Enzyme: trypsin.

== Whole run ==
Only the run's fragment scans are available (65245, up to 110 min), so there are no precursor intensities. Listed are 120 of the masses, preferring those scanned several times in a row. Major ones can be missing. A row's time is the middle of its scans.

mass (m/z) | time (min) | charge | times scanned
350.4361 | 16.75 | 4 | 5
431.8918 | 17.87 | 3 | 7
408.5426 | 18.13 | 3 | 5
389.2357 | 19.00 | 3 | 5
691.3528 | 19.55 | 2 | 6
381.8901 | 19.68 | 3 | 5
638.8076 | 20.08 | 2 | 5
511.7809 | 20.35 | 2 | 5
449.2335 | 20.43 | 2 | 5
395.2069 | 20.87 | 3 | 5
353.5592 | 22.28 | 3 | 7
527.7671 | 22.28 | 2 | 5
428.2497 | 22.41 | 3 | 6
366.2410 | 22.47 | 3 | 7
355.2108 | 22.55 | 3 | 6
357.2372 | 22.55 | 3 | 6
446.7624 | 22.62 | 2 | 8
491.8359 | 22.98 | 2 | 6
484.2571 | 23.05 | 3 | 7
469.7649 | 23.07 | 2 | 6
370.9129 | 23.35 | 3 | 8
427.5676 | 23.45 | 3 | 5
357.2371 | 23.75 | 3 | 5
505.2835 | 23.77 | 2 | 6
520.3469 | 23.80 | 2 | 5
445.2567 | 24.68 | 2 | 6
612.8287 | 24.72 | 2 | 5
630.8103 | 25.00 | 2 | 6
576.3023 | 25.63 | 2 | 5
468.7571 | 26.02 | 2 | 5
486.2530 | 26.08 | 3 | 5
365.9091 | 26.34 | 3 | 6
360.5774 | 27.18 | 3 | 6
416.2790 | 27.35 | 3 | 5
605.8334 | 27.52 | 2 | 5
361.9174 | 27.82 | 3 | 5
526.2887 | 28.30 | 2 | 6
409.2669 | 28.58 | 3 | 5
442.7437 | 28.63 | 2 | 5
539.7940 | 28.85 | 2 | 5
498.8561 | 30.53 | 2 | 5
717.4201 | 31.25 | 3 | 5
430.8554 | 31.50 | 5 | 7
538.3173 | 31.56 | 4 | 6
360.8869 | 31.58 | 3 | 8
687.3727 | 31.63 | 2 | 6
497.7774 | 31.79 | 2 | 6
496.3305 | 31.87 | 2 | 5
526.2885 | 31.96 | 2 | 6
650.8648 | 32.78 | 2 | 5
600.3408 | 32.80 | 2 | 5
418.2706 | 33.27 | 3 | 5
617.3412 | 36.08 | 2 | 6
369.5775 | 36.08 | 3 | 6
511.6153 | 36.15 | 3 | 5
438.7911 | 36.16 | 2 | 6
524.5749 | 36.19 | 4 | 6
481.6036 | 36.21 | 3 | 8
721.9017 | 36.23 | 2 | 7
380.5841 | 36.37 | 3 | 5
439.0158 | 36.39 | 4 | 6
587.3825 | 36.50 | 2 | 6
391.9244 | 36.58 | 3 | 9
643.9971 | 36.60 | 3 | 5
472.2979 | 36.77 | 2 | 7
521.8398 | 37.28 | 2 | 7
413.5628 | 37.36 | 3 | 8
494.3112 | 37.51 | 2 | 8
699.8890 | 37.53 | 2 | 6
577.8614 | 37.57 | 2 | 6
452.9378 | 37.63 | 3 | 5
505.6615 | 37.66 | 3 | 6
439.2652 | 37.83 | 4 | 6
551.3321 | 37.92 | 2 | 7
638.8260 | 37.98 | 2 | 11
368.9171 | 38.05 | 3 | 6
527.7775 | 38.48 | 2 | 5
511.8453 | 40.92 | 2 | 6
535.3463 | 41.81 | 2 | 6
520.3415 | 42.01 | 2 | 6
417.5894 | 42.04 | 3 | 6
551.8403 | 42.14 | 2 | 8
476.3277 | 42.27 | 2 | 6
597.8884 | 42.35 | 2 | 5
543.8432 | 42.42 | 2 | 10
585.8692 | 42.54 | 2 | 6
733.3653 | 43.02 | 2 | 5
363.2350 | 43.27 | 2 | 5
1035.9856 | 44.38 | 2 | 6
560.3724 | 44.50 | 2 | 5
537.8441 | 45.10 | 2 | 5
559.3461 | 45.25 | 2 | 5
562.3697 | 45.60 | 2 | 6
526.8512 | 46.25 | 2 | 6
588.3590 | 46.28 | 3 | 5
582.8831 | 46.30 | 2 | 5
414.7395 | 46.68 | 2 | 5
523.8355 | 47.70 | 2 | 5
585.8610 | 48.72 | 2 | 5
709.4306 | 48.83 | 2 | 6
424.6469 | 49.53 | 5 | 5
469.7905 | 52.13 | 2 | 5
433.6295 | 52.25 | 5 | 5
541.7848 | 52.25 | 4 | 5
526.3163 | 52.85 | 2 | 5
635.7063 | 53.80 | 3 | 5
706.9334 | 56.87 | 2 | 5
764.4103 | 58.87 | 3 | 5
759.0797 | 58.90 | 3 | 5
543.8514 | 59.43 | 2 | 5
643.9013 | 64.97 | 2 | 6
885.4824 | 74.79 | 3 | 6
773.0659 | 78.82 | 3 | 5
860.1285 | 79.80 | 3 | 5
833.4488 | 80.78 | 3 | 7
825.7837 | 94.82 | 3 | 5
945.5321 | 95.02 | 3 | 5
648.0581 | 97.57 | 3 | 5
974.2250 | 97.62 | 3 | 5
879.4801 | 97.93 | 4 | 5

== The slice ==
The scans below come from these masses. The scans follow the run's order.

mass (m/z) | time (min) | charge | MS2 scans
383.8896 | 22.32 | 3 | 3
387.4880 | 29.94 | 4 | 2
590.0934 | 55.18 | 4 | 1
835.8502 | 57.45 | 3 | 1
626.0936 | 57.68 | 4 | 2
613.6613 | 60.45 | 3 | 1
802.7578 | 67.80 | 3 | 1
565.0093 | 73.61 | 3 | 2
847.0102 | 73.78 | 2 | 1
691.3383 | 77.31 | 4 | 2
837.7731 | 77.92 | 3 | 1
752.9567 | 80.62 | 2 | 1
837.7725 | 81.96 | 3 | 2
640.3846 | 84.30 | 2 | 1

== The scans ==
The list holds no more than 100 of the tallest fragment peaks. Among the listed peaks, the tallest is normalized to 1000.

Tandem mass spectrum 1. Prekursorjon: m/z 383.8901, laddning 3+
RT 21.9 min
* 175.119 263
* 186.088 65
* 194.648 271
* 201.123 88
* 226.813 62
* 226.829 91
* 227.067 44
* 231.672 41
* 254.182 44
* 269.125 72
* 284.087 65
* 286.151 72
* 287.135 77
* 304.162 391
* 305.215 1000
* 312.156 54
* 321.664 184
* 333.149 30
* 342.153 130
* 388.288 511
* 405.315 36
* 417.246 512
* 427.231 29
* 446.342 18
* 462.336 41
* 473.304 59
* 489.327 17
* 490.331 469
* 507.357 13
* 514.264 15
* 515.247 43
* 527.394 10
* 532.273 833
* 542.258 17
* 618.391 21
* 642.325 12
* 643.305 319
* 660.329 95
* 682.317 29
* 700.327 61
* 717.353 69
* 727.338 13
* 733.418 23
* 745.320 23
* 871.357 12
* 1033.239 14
Hits:
* K(+304.21)GQDIER	0.95
Ions assigned: {"y1": 175.119, "internal-GQ": 186.088, "y2-H2O": 286.151, "y2-NH3": 287.135, "y2": 304.162, "whole tag": 305.215, "y5-H2O^2": 321.664, "a1": 405.315, "y3": 417.246, "a2": 462.336, "b2-NH3": 473.304, "b2": 490.331, "y4-H2O": 514.264, "y4-NH3": 515.247, "y4": 532.273, "b3": 618.391, "y5-H2O": 642.325, "y5-NH3": 643.305, "y5": 660.329, "y6-NH3": 700.327, "y6": 717.353, "b4": 733.418}

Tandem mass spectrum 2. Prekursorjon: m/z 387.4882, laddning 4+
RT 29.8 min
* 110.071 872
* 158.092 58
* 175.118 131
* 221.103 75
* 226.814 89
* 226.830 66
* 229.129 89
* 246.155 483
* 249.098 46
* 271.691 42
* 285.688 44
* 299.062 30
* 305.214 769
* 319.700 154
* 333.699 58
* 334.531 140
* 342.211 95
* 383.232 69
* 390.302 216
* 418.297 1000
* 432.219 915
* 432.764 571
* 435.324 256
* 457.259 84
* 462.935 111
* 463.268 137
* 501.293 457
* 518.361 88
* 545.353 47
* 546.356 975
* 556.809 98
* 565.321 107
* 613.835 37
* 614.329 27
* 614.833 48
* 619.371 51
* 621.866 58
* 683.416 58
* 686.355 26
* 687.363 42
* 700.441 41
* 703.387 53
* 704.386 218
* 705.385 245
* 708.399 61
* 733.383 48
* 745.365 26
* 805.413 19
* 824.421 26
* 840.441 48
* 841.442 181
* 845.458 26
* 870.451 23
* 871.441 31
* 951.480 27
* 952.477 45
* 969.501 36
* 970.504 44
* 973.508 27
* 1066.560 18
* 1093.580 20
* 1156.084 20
Hits:
* (+304.21)-LQHK(+304.21)GEAR	0.99
Ions assigned: {"H immonium": 110.071, "y1-NH3": 158.092, "y1": 175.118, "y2-NH3": 229.129, "y2": 246.155, "whole tag": 305.214, "b3-NH3^2": 333.699, "y6^3": 334.531, "b3^2": 342.211, "parent-NH3^4": 383.232, "a1": 390.302, "b1": 418.297, "y4": 432.219, "y5^2": 432.764, "y6^2": 501.293, "a2": 518.361, "b2": 546.356, "y7-NH3^2": 556.809, "y7^2": 565.321, "internal-K(+304.21)GE": 619.371, "b3": 683.416}

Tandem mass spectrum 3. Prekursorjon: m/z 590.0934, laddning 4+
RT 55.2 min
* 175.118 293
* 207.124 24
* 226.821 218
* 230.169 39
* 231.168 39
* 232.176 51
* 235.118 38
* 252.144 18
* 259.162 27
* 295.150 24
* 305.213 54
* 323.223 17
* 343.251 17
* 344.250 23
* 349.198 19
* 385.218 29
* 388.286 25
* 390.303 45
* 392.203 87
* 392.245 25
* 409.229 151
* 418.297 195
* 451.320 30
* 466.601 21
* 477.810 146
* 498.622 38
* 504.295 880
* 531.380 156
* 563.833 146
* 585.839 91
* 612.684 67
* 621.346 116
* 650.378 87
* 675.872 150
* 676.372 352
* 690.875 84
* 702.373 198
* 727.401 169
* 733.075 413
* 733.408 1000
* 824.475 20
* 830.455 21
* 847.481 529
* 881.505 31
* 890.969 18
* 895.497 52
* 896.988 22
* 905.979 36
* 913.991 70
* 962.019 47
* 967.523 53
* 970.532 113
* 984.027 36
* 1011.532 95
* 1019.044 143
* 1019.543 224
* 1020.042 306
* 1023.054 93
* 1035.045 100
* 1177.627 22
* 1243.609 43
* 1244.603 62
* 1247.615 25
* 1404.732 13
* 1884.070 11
Hits:
* (+304.21)-LISNDLRDGDK(+304.21)LPHR	0.99
Ions assigned: {"y1": 175.118, "internal-PH-CO": 207.124, "internal-PH": 235.118, "y2-NH3": 295.150, "whole tag": 305.213, "internal-DLR": 385.218, "a1": 390.303, "y3-NH3": 392.203, "y3": 409.229, "b1": 418.297, "y9^3": 466.601, "y5^2": 477.810, "y10^3": 504.295, "b2": 531.380, "y7^2": 563.833, "parent-NH3^4": 585.839, "b11^3": 612.684, "y8^2": 621.346, "b12^3": 650.378, "b10^2": 702.373, "b5-NH3": 830.455, "b5": 847.481, "y13^2": 913.991, "y14-NH3^2": 962.019, "y14^2": 970.532}

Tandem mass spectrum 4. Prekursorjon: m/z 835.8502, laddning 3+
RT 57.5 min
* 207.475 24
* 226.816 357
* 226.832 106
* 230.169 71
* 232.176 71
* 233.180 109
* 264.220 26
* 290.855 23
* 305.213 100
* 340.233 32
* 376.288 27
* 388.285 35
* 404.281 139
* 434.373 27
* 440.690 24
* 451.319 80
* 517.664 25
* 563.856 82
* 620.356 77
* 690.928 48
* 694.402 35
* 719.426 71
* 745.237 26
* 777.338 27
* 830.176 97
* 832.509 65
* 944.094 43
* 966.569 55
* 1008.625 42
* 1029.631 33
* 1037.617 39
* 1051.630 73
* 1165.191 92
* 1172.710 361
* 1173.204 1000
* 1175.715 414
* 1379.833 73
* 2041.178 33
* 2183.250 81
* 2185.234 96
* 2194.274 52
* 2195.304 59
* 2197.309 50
Hits:
* (+304.21)-VSEVLK(+304.21)DK(+304.21)NEK(+304.21)	0.99
Ions assigned: {"whole tag": 305.213, "a1": 376.288, "b1": 404.281, "y1": 451.319, "y4^2": 563.856, "b3": 620.356, "y3": 694.402, "b4": 719.426, "parent-NH3^3": 830.176, "b5": 832.509, "y10^2": 1051.630, "b7": 1379.833}

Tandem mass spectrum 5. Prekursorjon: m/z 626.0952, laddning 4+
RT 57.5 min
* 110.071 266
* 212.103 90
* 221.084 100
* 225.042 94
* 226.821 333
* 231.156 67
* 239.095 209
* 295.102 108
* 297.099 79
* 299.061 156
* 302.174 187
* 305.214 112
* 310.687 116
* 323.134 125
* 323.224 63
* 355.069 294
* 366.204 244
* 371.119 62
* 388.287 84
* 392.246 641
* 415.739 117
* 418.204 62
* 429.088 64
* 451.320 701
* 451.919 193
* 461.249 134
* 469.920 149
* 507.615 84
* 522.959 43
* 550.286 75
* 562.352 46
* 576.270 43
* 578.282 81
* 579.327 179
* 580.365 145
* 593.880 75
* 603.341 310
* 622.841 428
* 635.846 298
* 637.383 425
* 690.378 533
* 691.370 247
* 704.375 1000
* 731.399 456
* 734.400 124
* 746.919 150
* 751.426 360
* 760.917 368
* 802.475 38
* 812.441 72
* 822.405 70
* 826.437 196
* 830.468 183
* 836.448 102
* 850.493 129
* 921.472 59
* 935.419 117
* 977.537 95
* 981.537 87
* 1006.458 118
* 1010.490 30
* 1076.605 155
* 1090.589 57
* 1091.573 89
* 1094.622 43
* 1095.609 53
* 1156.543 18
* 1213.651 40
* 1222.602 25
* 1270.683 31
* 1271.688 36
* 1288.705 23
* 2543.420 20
Hits:
* (+304.21)-SPNQVFVHGHLMVNGEK(+304.21)	0.99
Ions assigned: {"H immonium": 110.071, "internal-PN": 212.103, "whole tag": 305.214, "b1": 392.246, "y1": 451.320, "b10^3": 469.920, "b11^3": 507.615, "y2-H2O": 562.352, "y2": 580.365, "b3": 603.341, "b9^2": 635.846, "y3": 637.383, "b10^2": 704.375, "b4": 731.399, "y4-NH3": 734.400, "y4": 751.426, "b11^2": 760.917, "a5": 802.475, "b12^2": 826.437, "b5": 830.468, "y12^2": 836.448, "y5": 850.493, "b6": 977.537, "y6": 981.537, "b7": 1076.605, "y7": 1094.622, "b9": 1270.683, "b9 iso1": 1271.688, "y9": 1288.705}

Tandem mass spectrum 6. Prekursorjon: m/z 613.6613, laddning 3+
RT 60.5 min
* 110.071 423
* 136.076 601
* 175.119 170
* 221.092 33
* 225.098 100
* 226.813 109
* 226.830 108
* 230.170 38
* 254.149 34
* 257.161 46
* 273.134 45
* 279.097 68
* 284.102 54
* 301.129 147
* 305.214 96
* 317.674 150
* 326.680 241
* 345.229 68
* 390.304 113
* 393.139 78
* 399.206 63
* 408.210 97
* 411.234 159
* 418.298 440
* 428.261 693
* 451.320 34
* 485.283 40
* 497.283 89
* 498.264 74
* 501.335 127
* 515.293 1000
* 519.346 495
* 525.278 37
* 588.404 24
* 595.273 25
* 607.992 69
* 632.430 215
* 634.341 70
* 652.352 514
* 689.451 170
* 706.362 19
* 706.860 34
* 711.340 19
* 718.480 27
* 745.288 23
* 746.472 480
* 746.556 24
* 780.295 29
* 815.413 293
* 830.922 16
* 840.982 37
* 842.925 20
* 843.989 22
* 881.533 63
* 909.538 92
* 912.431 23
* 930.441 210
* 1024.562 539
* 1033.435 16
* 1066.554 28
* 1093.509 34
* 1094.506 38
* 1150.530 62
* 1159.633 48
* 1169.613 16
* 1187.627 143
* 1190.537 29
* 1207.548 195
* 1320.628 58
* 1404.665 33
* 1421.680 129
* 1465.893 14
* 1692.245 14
Hits:
* (+304.21)-ITLGGYDYHSPGVR	0.99
Ions assigned: {"H immonium": 110.071, "Y immonium": 136.076, "y1": 175.119, "internal-GY": 221.092, "internal-HS": 225.098, "internal-PGV": 254.149, "y2-NH3": 257.161, "internal-YH-CO": 273.134, "internal-YD": 279.097, "internal-YH": 301.129, "whole tag": 305.214, "y6-H2O^2": 317.674, "y6^2": 326.680, "a1": 390.304, "internal-GGYD": 393.139, "y7-H2O^2": 399.206, "y7^2": 408.210, "y4-NH3": 411.234, "b1": 418.298, "y4": 428.261, "y5-H2O": 497.283, "y5-NH3": 498.264, "b2-H2O": 501.335, "y5": 515.293, "b2": 519.346, "y11-H2O^2": 595.273, "parent-NH3^3": 607.992, "b3": 632.430, "y6-H2O": 634.341, "y6": 652.352, "b4": 689.451, "b10^2": 706.362, "y13^2": 711.340, "a5": 718.480, "b5": 746.472, "y7": 815.413, "b6": 909.538, "y8-H2O": 912.431, "y8": 930.441, "b7": 1024.562, "y9": 1093.509, "y9 iso1": 1094.506, "y10": 1150.530, "a8": 1159.633, "b8-H2O": 1169.613, "b8": 1187.627, "y11": 1207.548, "y12": 1320.628, "y13-NH3": 1404.665, "y13": 1421.680}

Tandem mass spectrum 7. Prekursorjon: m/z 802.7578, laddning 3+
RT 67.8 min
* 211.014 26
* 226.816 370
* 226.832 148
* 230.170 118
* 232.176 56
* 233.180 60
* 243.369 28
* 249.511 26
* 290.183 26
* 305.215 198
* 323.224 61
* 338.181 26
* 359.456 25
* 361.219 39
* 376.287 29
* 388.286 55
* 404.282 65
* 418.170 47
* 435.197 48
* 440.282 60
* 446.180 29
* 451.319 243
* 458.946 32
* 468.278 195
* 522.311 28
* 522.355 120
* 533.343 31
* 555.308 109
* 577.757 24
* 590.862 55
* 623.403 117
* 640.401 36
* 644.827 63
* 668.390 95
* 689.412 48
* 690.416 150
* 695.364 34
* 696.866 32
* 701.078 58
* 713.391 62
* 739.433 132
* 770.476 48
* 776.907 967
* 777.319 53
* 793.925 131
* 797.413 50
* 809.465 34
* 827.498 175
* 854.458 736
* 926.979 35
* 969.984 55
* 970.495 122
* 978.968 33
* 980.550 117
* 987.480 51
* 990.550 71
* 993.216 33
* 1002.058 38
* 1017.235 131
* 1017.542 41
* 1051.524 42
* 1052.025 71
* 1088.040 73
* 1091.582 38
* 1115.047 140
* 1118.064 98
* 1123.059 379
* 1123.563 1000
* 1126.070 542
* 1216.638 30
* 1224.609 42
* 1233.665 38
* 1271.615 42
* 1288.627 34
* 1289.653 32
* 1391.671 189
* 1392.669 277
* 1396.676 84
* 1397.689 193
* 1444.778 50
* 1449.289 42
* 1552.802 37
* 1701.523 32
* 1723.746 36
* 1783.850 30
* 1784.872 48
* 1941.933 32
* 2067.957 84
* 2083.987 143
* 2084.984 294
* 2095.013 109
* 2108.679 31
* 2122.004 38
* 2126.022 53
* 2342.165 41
Hits:
* (+304.21)-YSLADYRDQYGFTAK(+304.21)	0.99
Ions assigned: {"whole tag": 305.215, "internal-DYR": 435.197, "a1": 440.282, "y1": 451.319, "b1": 468.278, "y2": 522.355, "b2": 555.308, "y3": 623.403, "a3": 640.401, "b8^2": 644.827, "b3": 668.390, "y9^2": 695.364, "b4": 739.433, "y4": 770.476, "y10^2": 776.907, "y5": 827.498, "b5": 854.458, "y14^2": 969.984, "y6": 990.550, "y8-NH3": 1216.638, "y8": 1233.665, "b8-NH3": 1271.615, "b8": 1288.627, "y10": 1552.802, "b12": 1783.850}

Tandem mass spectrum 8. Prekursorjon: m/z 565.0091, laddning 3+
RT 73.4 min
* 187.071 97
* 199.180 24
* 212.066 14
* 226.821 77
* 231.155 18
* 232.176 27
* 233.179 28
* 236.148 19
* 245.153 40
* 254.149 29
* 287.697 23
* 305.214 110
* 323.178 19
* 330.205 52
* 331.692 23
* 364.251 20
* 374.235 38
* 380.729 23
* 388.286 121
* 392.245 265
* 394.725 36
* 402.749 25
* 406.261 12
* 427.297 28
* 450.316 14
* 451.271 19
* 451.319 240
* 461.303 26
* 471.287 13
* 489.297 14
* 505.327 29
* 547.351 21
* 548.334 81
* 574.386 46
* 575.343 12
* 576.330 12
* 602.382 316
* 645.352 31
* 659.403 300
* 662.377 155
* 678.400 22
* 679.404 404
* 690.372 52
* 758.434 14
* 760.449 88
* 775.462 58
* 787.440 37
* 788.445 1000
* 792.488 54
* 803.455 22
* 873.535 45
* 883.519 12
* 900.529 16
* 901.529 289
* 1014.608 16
Hits:
* (+304.21)-SPIGELINNK(+304.21)	0.99
Ions assigned: {"internal-GE": 187.071, "whole tag": 305.214, "y3-NH3^2": 331.692, "a1": 364.251, "b1": 392.245, "y1": 451.319, "a2": 461.303, "b2-H2O": 471.287, "b2": 489.297, "y2-H2O": 547.351, "y2-NH3": 548.334, "a3": 574.386, "b3": 602.382, "b4": 659.403, "y3-NH3": 662.377, "y3": 679.404, "a5": 760.449, "y4-NH3": 775.462, "b5": 788.445, "y4": 792.488, "a6": 873.535, "b6-H2O": 883.519, "b6": 901.529, "b7": 1014.608}

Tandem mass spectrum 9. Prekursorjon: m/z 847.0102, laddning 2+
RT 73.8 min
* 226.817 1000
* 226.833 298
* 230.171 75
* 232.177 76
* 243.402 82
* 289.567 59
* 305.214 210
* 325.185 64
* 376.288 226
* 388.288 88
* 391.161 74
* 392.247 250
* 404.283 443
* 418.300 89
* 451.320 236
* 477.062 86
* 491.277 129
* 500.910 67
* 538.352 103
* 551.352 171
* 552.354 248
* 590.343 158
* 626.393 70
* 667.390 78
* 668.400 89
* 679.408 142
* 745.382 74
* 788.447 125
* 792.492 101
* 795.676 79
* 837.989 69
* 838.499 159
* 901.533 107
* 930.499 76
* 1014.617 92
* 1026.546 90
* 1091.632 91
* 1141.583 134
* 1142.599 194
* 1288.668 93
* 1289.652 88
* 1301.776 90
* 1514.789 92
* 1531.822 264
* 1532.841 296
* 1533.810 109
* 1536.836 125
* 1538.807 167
Same neutral mass as scan 8, in a different charge state and at about the same time. Shared peaks include that scan's b1, b5, b6, b7, y1, y3 and y4.
Hits:
* (+304.21)-SPIGELINNK(+304.21)	0.99
Ions assigned: {"whole tag": 305.214, "b1": 392.247, "y1": 451.320, "y3": 679.408, "b5": 788.447, "y4": 792.492, "parent-NH3^2": 838.499, "b6": 901.533, "b7": 1014.617, "y7": 1091.632, "y9": 1301.776}

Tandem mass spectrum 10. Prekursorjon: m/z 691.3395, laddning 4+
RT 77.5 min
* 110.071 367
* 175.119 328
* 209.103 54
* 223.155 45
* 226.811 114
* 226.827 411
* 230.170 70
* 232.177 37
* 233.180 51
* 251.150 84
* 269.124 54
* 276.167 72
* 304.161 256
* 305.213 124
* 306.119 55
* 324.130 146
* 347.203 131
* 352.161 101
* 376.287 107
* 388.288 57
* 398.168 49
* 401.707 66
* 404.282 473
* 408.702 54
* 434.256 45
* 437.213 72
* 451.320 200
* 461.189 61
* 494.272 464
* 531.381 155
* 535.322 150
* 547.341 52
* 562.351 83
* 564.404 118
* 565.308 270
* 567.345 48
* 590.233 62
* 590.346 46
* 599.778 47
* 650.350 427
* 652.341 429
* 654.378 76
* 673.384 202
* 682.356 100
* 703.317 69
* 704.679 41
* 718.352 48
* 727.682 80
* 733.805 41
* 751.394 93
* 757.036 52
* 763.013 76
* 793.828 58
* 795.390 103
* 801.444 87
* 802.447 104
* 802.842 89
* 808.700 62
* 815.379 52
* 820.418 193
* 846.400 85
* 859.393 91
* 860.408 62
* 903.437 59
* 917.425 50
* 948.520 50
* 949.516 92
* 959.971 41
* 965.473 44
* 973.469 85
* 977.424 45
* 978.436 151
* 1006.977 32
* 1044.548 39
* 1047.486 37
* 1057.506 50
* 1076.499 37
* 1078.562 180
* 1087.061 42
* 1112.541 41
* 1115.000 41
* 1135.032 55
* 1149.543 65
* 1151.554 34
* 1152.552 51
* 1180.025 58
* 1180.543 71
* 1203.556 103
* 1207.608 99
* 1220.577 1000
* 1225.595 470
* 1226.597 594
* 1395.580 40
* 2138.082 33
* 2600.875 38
Hits: no reliable match

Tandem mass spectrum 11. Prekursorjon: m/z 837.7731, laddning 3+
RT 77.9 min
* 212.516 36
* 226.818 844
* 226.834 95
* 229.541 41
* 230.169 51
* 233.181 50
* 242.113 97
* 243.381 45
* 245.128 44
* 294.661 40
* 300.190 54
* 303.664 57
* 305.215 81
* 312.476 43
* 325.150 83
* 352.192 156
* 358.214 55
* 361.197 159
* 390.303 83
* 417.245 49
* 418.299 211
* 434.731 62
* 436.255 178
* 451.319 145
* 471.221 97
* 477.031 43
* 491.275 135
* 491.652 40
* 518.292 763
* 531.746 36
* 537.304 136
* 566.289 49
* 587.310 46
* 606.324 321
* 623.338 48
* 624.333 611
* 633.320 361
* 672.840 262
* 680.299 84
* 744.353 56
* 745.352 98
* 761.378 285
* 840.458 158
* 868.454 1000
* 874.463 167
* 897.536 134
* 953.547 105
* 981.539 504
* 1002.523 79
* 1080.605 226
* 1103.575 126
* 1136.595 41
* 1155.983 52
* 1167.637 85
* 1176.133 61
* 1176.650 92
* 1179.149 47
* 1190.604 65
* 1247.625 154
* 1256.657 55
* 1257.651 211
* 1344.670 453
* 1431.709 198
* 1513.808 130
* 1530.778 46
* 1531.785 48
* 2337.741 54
Hits:
* (+304.21)-MTSPFLVSPGSTQIQN(+0.98)TIER	0.99
Ions assigned: {"internal-SPG": 242.113, "internal-PF": 245.128, "internal-LVS": 300.190, "whole tag": 305.215, "internal-PFL": 358.214, "y3": 417.245, "b1": 436.255, "internal-PGSTQ": 471.221, "y4": 518.292, "b2": 537.304, "b3-H2O": 606.324, "b3": 624.333, "y5": 633.320, "y12^2": 672.840, "y6-NH3": 744.353, "y6": 761.378, "a5": 840.458, "b5": 868.454, "y7": 874.463, "a6": 953.547, "b6": 981.539, "y8": 1002.523, "b7": 1080.605, "y9": 1103.575, "b8": 1167.637, "y10": 1190.604, "y11": 1247.625, "y12": 1344.670, "y13": 1431.709, "y14": 1530.778, "y14 iso1": 1531.785}

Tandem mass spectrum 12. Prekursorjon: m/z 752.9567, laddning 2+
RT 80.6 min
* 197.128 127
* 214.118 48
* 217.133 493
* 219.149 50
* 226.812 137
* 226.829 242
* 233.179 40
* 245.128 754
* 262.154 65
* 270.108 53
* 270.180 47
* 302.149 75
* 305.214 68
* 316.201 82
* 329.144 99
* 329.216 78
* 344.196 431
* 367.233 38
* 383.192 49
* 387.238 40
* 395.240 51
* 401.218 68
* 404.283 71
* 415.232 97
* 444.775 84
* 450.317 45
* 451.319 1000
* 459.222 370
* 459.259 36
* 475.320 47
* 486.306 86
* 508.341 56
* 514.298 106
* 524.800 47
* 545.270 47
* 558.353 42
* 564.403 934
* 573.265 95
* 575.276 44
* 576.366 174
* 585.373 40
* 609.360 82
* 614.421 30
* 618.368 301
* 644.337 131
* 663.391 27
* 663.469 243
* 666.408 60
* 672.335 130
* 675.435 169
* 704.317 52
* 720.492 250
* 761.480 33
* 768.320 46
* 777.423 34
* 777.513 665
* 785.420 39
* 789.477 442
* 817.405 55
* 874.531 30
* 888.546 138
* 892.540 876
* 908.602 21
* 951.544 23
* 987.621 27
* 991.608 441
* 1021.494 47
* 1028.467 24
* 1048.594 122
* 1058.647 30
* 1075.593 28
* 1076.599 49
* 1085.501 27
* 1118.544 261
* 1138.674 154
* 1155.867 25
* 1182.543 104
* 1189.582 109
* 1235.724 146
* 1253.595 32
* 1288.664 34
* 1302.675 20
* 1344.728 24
Hits:
* IGVPFVDGGVIK(+304.21)	0.99
Ions assigned: {"internal-VP": 197.128, "internal-GGV": 214.118, "internal-PF-CO": 217.133, "internal-PF": 245.128, "b3": 270.180, "whole tag": 305.214, "internal-VDGG": 329.144, "internal-VPF": 344.196, "b4": 367.233, "internal-GVPF": 401.218, "y1": 451.319, "internal-PFVD": 459.222, "a5": 486.306, "b5": 514.298, "y2": 564.403, "internal-PFVDGG": 573.265, "y9-H2O^2": 609.360, "y9^2": 618.368, "y3": 663.469, "y4": 720.492, "y5": 777.513, "b8": 785.420, "y6-H2O": 874.531, "y6": 892.540, "y7": 991.608, "y8": 1138.674, "y9": 1235.724}

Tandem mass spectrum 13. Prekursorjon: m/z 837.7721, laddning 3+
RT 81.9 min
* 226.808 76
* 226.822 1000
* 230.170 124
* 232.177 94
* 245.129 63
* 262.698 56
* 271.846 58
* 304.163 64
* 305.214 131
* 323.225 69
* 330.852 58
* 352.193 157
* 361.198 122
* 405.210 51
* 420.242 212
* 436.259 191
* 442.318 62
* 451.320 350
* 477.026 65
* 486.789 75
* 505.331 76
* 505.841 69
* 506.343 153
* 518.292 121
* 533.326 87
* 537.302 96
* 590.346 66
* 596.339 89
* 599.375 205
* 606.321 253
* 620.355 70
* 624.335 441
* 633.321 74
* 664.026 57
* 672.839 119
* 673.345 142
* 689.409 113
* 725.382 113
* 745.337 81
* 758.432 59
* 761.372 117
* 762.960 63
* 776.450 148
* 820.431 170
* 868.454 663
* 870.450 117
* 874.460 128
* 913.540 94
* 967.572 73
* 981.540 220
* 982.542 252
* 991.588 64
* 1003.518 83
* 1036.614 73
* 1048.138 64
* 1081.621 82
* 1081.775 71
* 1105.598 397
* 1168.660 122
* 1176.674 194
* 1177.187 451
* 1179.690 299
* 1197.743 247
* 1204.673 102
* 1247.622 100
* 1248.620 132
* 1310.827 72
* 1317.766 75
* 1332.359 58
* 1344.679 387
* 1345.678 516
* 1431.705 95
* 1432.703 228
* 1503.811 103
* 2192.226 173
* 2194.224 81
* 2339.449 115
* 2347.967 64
The same precursor as scan 11, but 4 min later. The peaks in common include scan 11's y4, y5, y6, y7, y11, y12, y12^2 and y13.
Hits:
* (+304.21)-MTSPFLVSPGSTQIQN(+0.98)TIER	0.98
Ions assigned: {"y2": 304.163, "whole tag": 305.214, "b1": 436.259, "y4": 518.292, "b2": 537.302, "a3": 596.339, "b3-H2O": 606.321, "b3": 624.335, "y5": 633.321, "y12^2": 672.839, "y12^2 iso1": 673.345, "y6": 761.372, "b5": 868.454, "y7": 874.460, "b6": 981.540, "b6 iso1": 982.542, "y11": 1247.622, "y11 iso1": 1248.620, "y12": 1344.679, "y12 iso1": 1345.678, "y13": 1431.705}

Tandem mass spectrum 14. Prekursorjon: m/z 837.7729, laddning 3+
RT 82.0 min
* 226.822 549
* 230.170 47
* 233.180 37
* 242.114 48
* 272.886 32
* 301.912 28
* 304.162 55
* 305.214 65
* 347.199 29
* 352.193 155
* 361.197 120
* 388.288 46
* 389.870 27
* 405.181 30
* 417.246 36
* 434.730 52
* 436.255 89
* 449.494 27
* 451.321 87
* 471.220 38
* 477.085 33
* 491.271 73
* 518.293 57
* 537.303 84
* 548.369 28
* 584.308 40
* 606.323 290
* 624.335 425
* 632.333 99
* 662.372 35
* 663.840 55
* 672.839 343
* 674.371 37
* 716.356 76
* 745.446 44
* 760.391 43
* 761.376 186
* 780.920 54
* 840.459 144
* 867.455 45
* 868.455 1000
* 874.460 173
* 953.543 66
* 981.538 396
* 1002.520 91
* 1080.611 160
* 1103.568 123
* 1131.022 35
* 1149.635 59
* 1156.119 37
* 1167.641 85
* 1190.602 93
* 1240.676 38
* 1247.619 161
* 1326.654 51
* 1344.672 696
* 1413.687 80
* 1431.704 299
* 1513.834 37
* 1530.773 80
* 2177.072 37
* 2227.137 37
Same precursor as scan 11, but 4 min later. A modification may sit on another residue here, which would move the fragments between the two sites. Shared peaks include that scan's y8, y9, y10, y11, y12, y12^2, y13 and y14.
Hits:
* (+304.21)-MTSPFLVSPGSTQIQ(+0.98)NTIER	0.95
Ions assigned: {"internal-SPG": 242.114, "y2": 304.162, "whole tag": 305.214, "y3": 417.246, "b1": 436.255, "internal-PGSTQ": 471.220, "y4": 518.293, "b2": 537.303, "b3-H2O": 606.323, "b3": 624.335, "y5": 632.333, "y12-H2O^2": 663.840, "y12^2": 672.839, "y13^2": 716.356, "y6": 761.376, "a5": 840.459, "b5": 868.455, "y7": 874.460, "a6": 953.543, "b6": 981.538, "y8": 1002.520, "b7": 1080.611, "y9": 1103.568, "b8-H2O": 1149.635, "b8": 1167.641, "y10": 1190.602, "y11": 1247.619, "y12-H2O": 1326.654, "y12": 1344.672, "y13-H2O": 1413.687, "y13": 1431.704, "y14": 1530.773}

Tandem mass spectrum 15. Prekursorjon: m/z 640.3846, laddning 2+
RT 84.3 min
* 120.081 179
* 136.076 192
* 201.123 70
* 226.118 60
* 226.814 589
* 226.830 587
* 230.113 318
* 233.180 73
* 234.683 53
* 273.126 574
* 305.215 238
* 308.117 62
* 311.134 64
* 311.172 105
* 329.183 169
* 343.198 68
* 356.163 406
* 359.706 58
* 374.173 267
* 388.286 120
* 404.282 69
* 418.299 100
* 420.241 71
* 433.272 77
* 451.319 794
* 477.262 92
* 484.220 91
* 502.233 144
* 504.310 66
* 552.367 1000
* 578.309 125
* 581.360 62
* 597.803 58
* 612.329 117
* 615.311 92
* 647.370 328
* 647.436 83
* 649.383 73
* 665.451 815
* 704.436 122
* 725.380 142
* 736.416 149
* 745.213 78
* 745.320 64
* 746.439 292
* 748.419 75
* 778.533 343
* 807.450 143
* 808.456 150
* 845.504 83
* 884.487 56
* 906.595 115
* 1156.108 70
Hits:
* (+42.01)-MVTQILTK(+304.21)	0.99
Ions assigned: {"internal-VT": 201.123, "internal-TQ": 230.113, "b2": 273.126, "whole tag": 305.215, "internal-VTQ-H2O": 311.172, "internal-VTQ": 329.183, "internal-TQI": 343.198, "b3-H2O": 356.163, "b3": 374.173, "y1": 451.319, "b4-H2O": 484.220, "b4": 502.233, "y2": 552.367, "b5": 615.311, "y3-H2O": 647.436, "y3": 665.451, "y4": 778.533, "y5": 906.595}

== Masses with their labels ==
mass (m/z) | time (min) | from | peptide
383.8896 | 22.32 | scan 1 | K(+304.21)GQDIER
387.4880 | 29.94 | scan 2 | (+304.21)-LQHK(+304.21)GEAR
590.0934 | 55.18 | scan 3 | (+304.21)-LISNDLRDGDK(+304.21)LPHR
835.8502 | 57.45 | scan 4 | (+304.21)-VSEVLK(+304.21)DK(+304.21)NEK(+304.21)
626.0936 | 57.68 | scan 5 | (+304.21)-SPNQVFVHGHLMVNGEK(+304.21)
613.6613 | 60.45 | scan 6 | (+304.21)-ITLGGYDYHSPGVR
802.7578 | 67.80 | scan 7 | (+304.21)-YSLADYRDQYGFTAK(+304.21)
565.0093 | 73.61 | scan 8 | (+304.21)-SPIGELINNK(+304.21)
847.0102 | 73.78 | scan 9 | (+304.21)-SPIGELINNK(+304.21)
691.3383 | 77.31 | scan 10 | unlabelled
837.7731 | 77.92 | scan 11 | (+304.21)-MTSPFLVSPGSTQIQN(+0.98)TIER
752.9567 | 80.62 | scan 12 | IGVPFVDGGVIK(+304.21)
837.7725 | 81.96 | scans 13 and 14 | (+304.21)-MTSPFLVSPGSTQIQN(+0.98)TIER
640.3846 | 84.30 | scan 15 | (+42.01)-MVTQILTK(+304.21)